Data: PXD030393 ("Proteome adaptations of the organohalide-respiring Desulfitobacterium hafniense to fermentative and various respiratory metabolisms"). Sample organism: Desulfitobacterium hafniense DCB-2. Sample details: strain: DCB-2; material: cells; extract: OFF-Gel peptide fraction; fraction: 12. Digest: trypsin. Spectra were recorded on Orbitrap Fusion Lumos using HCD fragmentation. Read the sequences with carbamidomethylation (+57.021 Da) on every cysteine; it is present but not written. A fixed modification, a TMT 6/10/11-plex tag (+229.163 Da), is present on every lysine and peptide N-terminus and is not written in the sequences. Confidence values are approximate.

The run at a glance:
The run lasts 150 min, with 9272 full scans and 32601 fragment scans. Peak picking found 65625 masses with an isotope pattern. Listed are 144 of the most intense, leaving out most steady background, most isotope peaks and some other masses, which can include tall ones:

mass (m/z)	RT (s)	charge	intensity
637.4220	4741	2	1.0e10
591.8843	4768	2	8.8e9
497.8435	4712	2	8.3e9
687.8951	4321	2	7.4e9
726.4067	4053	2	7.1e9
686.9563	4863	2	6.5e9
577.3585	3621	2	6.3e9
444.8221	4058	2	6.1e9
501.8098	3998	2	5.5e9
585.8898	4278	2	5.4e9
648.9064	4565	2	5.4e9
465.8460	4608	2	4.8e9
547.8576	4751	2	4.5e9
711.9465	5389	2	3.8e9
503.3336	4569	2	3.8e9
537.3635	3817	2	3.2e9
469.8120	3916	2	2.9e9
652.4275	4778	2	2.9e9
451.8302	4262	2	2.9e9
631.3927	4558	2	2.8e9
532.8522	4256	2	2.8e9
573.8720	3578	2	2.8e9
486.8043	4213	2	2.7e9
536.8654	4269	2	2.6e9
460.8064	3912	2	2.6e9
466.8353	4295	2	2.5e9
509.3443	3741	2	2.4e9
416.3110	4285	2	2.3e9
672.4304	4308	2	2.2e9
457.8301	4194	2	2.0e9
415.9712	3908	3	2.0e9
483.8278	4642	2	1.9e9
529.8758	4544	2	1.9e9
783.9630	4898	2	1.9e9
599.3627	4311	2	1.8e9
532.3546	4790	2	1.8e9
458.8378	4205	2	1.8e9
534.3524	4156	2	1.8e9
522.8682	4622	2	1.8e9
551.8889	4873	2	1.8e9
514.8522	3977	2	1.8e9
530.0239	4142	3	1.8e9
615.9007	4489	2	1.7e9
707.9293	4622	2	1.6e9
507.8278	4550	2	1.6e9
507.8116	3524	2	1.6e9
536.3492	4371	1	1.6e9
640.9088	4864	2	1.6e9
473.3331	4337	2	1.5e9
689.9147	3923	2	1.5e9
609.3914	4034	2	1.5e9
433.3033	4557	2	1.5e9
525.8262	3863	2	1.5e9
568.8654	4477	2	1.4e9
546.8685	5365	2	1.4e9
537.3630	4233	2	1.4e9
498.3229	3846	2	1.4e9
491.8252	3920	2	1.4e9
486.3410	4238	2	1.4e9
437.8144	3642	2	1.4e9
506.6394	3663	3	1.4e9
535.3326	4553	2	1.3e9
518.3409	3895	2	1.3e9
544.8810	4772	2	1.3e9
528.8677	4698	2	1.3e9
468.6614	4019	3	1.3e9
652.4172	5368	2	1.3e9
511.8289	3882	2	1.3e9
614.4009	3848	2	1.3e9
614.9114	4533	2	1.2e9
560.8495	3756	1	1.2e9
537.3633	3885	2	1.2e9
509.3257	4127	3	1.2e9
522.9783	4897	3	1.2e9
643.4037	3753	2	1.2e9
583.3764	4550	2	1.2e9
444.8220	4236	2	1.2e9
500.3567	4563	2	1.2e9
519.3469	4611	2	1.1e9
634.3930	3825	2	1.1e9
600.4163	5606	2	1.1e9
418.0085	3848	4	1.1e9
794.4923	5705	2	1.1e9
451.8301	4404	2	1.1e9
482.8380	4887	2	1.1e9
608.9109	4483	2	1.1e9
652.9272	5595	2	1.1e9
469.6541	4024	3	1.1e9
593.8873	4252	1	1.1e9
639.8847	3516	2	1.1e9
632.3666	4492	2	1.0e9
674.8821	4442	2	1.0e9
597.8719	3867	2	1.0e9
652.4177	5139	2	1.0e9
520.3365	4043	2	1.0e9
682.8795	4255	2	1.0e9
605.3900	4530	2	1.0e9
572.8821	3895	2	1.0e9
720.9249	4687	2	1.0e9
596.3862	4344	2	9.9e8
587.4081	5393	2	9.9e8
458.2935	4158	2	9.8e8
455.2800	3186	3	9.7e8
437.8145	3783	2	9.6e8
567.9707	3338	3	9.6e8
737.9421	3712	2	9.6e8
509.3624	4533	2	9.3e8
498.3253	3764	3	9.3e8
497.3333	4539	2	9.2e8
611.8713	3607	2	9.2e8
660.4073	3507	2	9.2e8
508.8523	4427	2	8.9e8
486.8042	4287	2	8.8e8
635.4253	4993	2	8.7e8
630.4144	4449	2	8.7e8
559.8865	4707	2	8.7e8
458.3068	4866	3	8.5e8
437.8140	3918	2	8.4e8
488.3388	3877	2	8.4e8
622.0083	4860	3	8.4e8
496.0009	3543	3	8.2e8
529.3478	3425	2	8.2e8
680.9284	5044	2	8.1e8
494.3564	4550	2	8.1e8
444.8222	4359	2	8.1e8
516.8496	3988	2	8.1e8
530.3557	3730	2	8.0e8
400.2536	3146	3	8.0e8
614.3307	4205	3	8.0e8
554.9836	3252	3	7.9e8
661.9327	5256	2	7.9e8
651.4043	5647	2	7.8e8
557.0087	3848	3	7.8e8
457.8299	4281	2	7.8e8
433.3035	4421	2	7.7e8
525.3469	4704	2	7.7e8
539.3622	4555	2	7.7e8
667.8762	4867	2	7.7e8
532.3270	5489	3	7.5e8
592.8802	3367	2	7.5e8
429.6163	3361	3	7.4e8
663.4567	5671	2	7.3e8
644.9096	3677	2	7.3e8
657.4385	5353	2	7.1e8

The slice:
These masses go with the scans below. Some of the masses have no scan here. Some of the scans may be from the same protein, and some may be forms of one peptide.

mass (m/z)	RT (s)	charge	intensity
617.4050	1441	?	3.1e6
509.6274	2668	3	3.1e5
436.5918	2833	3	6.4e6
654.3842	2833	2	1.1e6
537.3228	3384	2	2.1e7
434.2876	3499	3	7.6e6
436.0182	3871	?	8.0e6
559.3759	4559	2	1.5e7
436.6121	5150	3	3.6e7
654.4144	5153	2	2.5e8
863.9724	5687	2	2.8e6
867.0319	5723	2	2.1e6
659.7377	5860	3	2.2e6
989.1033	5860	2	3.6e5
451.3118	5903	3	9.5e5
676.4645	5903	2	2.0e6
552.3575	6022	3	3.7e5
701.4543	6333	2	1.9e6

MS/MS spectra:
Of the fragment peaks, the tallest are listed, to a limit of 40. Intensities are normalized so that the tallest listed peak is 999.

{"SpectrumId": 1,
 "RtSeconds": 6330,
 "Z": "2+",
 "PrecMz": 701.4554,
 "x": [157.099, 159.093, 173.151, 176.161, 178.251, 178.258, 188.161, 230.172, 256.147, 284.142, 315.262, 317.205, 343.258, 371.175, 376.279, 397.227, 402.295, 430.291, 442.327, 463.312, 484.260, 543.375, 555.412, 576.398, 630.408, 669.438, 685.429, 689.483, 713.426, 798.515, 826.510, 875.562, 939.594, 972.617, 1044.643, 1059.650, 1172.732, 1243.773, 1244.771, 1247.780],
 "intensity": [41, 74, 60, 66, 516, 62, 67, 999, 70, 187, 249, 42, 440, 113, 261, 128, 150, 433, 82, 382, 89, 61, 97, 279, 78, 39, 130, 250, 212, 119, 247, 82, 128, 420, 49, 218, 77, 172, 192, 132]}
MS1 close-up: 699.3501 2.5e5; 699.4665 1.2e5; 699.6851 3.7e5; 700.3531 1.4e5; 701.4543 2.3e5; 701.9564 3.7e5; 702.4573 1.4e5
Interpretation: LSPWLISK (prob. 99%)
Protein: DUF445 domain-containing protein (Dhaf_4524, B8FWM7)
Peak annotations:
376.28	y1
463.31	y2
576.40	y3
689.48	y4
875.56	y5
972.62	y6
1059.65	y7
343.26	b1
430.29	b2
713.43	b4
826.51	b5
939.59	b6
315.26	a1
402.30	a2
685.43	a4
798.52	a5
256.15	PW-CO internal
284.14	PW internal
371.18	SPW internal
397.23	PWL internal
484.26	SPWL internal
159.09	immonium W
230.17	tag ion

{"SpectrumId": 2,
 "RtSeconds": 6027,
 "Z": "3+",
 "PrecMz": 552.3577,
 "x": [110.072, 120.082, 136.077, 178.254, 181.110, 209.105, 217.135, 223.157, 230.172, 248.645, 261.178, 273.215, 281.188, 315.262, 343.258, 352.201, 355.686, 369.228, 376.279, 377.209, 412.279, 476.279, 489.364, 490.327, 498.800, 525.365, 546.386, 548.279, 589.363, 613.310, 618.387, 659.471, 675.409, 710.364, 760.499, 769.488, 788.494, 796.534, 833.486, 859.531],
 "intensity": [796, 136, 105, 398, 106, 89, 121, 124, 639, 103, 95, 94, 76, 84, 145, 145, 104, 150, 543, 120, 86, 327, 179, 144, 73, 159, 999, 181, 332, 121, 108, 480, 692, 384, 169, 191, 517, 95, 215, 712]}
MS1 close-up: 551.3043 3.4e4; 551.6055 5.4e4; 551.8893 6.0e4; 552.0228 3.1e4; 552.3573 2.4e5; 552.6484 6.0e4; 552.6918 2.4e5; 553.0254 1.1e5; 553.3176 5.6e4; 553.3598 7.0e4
Interpretation: LFQGIAHIGIK (prob. 99%)
Protein: Glyoxalase/bleomycin resistance protein/dioxygenase (Dhaf_1334, B8G272)
Peak annotations:
376.28	y1
489.36	y2
546.39	y3
659.47	y4
796.53	y5
343.26	b1
490.33	b2
618.39	b3
675.41	b4
788.49	b5
859.53	b6
498.80	b7^2
315.26	a1
760.50	a5
181.11	AH-CO internal
209.11	AH internal
110.07	immonium H
120.08	immonium F
230.17	tag ion

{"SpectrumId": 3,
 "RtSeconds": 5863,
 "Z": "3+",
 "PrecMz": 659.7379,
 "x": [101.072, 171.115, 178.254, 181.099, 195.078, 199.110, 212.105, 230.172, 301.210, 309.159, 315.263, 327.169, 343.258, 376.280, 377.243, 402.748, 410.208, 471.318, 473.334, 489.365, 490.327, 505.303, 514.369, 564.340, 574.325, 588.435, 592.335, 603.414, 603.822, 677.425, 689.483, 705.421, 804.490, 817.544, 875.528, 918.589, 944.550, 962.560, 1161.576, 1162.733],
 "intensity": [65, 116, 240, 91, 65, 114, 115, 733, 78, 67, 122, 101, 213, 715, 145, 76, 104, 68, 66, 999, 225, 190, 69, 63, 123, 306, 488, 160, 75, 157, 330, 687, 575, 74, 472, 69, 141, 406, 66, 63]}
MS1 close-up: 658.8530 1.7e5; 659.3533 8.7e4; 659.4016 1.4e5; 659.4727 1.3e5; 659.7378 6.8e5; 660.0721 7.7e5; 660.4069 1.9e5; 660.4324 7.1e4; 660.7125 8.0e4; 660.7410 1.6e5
Interpretation: FQSIVASPTQTVIK (prob. 99%)
Protein: DUF4179 domain-containing protein (Dhaf_3597, B8FQS7)
Peak annotations:
376.28	y1
489.37	y2
588.44	y3
689.48	y4
817.54	y5
918.59	y6
377.24	b1
505.30	b2
592.34	b3
705.42	b4
804.49	b5
875.53	b6
962.56	b7
574.33	b3-H2O
944.55	b7-H2O
564.34	a3
677.43	a4
171.12	VA internal
181.10	PT-H2O internal
199.11	PT internal
309.16	PTQ-H2O internal
327.17	PTQ internal
101.07	immonium Q
230.17	tag ion

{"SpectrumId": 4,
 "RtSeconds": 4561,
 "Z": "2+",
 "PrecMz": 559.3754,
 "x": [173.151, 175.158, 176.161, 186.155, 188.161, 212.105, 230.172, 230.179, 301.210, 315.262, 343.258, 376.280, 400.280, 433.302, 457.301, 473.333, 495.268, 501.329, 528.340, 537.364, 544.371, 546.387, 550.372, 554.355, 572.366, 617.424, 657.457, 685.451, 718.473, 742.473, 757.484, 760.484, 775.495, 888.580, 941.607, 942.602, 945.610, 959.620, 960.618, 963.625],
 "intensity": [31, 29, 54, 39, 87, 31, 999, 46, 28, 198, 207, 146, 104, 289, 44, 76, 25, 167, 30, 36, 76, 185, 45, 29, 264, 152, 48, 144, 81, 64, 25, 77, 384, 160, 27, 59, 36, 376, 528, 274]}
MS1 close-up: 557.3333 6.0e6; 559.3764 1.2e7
Interpretation: LGTALGK (prob. 99%)
Protein: DUF445 domain-containing protein (Dhaf_4524, B8FWM7)
Peak annotations:
376.28	y1
433.30	y2
546.39	y3
617.42	y4
718.47	y5
775.50	y6
343.26	b1
400.28	b2
501.33	b3
572.37	b4
685.45	b5
742.47	b6
757.48	y6-H2O
554.36	b4-H2O
315.26	a1
473.33	a3
544.37	a4
657.46	a5
550.37	parent-H2O^2
230.17	tag ion

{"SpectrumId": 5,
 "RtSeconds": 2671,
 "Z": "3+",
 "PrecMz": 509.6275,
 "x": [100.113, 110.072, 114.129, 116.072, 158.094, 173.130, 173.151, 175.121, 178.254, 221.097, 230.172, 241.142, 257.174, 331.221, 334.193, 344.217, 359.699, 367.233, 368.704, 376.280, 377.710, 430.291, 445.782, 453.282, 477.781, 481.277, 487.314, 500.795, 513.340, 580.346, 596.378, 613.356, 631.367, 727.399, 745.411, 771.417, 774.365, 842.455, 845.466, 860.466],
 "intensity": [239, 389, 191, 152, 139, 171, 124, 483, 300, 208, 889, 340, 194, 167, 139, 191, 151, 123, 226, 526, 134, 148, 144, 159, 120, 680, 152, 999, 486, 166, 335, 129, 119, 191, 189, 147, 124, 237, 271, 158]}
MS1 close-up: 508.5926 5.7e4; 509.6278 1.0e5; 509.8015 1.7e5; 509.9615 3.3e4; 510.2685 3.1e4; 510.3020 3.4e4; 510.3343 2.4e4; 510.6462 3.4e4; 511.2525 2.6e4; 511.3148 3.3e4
Interpretation: NHVSSIM[+15.9949]HK (prob. 99%)
Protein: Stage 0 sporulation protein A homolog (Dhaf_3421, B8FPK7)
Peak annotations:
376.28	y1
513.34	y2
257.17	y2^2
344.22	b1
481.28	b2
241.14	b2^2
580.35	b3
334.19	b4^2
377.71	b5^2
596.38	y3-CH4SO
368.70	b5-H2O^2
453.28	a2
110.07	immonium H
230.17	tag ion

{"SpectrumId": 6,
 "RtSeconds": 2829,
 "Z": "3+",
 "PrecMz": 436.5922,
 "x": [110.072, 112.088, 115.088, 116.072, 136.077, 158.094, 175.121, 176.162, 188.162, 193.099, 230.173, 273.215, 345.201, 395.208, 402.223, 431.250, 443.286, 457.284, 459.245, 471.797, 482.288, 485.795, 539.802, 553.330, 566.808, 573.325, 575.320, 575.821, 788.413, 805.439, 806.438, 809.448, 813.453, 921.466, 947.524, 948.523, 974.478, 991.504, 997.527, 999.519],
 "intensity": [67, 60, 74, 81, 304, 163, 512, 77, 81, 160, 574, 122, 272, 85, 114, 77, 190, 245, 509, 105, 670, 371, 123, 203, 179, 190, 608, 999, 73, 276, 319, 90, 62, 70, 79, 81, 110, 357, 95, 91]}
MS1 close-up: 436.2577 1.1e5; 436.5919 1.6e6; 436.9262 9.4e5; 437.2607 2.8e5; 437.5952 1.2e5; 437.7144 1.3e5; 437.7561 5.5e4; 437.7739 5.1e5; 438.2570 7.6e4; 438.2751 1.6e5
Interpretation: DGGPKGYR (prob. 99%)
Protein: Pyridoxamine 5'-phosphate oxidase-related FMN-binding (Dhaf_0013, B8FXX7)
Peak annotations:
175.12	y1
395.21	y3
482.29	y7^2
345.20	b1
402.22	b2
459.25	b3
457.28	b5^2
485.80	b6^2
158.09	y1-NH3
431.25	a3
112.09	immonium R-NH3
136.08	immonium Y
230.17	tag ion

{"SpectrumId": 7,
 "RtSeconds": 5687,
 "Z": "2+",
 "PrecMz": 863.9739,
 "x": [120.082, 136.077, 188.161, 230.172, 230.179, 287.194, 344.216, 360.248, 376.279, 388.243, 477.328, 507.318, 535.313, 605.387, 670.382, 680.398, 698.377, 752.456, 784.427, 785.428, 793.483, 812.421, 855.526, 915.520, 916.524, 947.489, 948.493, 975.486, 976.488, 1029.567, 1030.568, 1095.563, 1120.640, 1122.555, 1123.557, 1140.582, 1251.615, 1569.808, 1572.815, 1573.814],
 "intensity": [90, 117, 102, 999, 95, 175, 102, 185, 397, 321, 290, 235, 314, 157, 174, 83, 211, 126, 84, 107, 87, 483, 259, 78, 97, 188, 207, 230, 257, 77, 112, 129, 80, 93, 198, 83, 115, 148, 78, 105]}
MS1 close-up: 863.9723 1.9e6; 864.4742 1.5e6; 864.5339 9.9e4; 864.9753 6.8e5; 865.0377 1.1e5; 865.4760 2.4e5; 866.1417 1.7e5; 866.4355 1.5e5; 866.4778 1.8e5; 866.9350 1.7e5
Interpretation: GTFYNYFQTK (prob. 99%)
Protein: Transcriptional regulator, TetR family (Dhaf_4242, B8FUH9)
Peak annotations:
376.28	y1
477.33	y2
605.39	y3
752.46	y4
915.52	y5
1029.57	y6
287.19	b1
388.24	b2
535.31	b3
698.38	b4
812.42	b5
975.49	b6
1122.56	b7
360.25	a2
507.32	a3
670.38	a4
784.43	a5
947.49	a6
120.08	immonium F
136.08	immonium Y
230.17	tag ion
948.49	a6+i
976.49	b6+i

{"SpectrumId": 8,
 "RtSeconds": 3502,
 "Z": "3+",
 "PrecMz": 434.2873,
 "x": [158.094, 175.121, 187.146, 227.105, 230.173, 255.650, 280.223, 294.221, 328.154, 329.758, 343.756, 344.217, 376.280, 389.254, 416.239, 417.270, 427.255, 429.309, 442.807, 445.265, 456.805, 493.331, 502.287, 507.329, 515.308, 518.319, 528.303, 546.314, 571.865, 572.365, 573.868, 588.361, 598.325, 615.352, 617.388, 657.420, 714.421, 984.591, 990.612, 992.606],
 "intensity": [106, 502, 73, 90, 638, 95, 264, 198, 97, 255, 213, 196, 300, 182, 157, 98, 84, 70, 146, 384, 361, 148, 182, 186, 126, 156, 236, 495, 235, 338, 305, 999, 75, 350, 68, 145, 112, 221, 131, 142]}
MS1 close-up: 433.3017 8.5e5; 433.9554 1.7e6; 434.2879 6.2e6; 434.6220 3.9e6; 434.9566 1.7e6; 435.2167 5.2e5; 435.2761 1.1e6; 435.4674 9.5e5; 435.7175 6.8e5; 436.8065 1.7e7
Interpretation: KVPETIR (prob. 99%)
Protein: Transcriptional regulator, XRE family (Dhaf_0650, B8FVS9)
Peak annotations:
175.12	y1
389.25	y3
615.35	y5
714.42	y6
294.22	b1^2
343.76	b2^2
456.81	b4^2
507.33	b5^2
158.09	y1-NH3
598.33	y5-NH3
328.15	PET internal
230.17	tag ion

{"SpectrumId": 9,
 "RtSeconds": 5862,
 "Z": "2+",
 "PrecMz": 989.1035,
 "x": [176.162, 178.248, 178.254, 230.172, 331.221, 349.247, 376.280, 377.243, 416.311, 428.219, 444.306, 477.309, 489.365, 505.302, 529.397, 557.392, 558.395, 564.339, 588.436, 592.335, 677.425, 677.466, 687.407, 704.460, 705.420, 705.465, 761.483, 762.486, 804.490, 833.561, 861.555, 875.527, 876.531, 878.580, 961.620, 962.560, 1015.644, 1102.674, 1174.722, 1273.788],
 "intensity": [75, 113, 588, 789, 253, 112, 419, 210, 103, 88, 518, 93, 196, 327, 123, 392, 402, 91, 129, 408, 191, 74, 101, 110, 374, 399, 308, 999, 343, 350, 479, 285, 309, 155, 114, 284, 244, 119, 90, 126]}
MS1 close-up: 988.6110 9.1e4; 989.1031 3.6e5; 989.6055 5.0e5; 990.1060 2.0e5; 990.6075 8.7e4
The same neutral mass as scan 3, at another charge and at about the same time. The peaks in common include scan 3's b3, b4, b5, b6, b7, y1, y2 and y3.
Interpretation: FQSIVASPTQTVIK (prob. 99%)
Protein: DUF4179 domain-containing protein (Dhaf_3597, B8FQS7)
Peak annotations:
376.28	y1
489.37	y2
588.44	y3
1015.64	y7
1102.67	y8
377.24	b1
505.30	b2
592.34	b3
705.42	b4
804.49	b5
875.53	b6
962.56	b7
687.41	b4-H2O
349.25	a1
477.31	a2
564.34	a3
677.43	a4
428.22	PTQT internal
230.17	tag ion
876.53	b6+i

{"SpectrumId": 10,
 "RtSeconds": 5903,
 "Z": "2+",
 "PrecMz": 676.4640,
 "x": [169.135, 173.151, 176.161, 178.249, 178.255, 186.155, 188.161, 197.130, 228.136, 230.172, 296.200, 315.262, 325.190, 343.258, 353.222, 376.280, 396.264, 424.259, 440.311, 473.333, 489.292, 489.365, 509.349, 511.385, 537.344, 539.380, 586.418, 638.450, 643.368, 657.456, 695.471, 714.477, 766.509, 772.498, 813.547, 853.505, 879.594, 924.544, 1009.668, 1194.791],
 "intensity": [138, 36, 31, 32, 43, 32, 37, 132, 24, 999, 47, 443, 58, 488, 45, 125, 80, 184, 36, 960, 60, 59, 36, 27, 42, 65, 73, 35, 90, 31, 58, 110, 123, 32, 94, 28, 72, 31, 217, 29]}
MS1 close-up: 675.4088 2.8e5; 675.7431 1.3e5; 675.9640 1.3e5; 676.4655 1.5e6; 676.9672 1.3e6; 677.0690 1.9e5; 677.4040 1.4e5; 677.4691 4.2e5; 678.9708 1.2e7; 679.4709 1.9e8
Interpretation: IPVVGAIPK (prob. 99%)
Protein: Cobyrinate a,c-diamide synthase (cbiA, B8G0R1)
Peak annotations:
376.28	y1
473.33	y2
586.42	y3
657.46	y4
714.48	y5
813.55	y6
1009.67	y8
343.26	b1
440.31	b2
539.38	b3
638.45	b4
695.47	b5
766.51	b6
879.59	b7
315.26	a1
511.39	a3
169.14	PV-CO internal
197.13	PV internal
228.14	VGA internal
296.20	PVV internal
353.22	PVVG internal
424.26	PVVGA internal
537.34	PVVGAI internal
230.17	tag ion

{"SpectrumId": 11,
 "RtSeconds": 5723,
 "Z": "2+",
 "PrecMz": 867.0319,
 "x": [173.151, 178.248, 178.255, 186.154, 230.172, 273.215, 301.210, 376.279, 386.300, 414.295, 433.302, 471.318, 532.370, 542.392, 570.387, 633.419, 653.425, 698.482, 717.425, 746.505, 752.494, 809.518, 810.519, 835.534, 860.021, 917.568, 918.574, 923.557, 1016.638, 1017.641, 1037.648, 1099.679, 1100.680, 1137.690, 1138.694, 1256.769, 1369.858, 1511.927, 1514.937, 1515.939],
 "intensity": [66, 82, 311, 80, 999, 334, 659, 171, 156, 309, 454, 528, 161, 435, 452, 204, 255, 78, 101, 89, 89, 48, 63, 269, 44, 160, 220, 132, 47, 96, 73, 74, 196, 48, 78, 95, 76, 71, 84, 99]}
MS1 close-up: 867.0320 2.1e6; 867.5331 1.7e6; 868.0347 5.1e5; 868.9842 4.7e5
Interpretation: unassigned

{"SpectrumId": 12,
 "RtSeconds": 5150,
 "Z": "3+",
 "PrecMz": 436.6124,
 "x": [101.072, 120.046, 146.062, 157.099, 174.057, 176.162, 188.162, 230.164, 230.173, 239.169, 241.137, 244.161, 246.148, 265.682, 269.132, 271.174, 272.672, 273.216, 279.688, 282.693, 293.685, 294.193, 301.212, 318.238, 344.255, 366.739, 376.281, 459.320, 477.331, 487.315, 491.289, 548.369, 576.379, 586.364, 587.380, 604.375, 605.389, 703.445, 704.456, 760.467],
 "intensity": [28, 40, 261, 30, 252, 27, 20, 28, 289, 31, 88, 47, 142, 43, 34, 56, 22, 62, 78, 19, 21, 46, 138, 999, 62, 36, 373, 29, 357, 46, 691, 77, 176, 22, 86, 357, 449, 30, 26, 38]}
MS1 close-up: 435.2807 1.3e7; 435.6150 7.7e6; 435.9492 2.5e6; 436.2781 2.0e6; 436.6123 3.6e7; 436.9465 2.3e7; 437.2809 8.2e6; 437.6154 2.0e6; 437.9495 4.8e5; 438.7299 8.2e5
Interpretation: AW[+3.9949]LVGATK (prob. 90%)
Protein: Pyridoxamine 5'-phosphate oxidase-related FMN-binding (Dhaf_0013, B8FXX7)
Peak annotations:
376.28	y1
477.33	y2
239.17	y2^2
548.37	y3
605.39	y4
704.46	y5
301.21	b1
491.29	b2
604.38	b3
703.45	b4
760.47	b5
459.32	y2-H2O
230.16	y2-H2O^2
265.68	y3-H2O^2
587.38	y4-H2O
294.19	y4-H2O^2
586.36	b3-H2O
273.22	a1
576.38	a3
157.10	VG internal
230.17	tag ion

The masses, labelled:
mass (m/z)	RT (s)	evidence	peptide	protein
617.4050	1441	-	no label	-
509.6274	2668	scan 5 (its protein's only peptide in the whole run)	NHVSSIM[+15.9949]HK	Stage 0 sporulation protein A homolog (B8FPK7) (rests on one peptide)
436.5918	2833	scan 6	DGGPKGYR	Pyridoxamine 5'-phosphate oxidase-related FMN-binding (B8FXX7)
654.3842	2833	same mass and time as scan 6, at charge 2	DGGPKGYR	Pyridoxamine 5'-phosphate oxidase-related FMN-binding (B8FXX7)
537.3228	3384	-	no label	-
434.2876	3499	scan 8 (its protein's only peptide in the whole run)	KVPETIR	Transcriptional regulator, XRE family (B8FVS9) (rests on one peptide)
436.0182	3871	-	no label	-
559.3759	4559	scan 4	LGTALGK	DUF445 domain-containing protein (B8FWM7)
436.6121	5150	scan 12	AW[+3.9949]LVGATK	Pyridoxamine 5'-phosphate oxidase-related FMN-binding (B8FXX7)
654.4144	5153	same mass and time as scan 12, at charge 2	AW[+3.9949]LVGATK	Pyridoxamine 5'-phosphate oxidase-related FMN-binding (B8FXX7)
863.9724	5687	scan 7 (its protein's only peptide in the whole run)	GTFYNYFQTK	Transcriptional regulator, TetR family (B8FUH9) (rests on one peptide)
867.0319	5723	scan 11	no label	-
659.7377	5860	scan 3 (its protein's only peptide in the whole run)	FQSIVASPTQTVIK	DUF4179 domain-containing protein (B8FQS7) (rests on one peptide)
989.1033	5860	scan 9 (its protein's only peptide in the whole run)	FQSIVASPTQTVIK	DUF4179 domain-containing protein (B8FQS7) (rests on one peptide)
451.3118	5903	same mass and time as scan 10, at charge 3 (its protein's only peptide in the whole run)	IPVVGAIPK	cbiA (rests on one peptide)
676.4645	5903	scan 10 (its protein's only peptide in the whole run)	IPVVGAIPK	cbiA (rests on one peptide)
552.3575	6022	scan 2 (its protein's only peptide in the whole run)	LFQGIAHIGIK	Glyoxalase/bleomycin resistance protein/dioxygenase (B8G272) (rests on one peptide)
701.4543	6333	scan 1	LSPWLISK	DUF445 domain-containing protein (B8FWM7)

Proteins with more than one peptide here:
- Scans 1 and 4: 2 peptides of DUF445 domain-containing protein (Dhaf_4524, B8FWM7). These scans cover residues 106-113 and 127-133 of its 432 residues.
- Scans 6 and 12: 2 peptides of Pyridoxamine 5'-phosphate oxidase-related FMN-binding (Dhaf_0013, B8FXX7). These scans cover residues 63-78 of its 101 residues.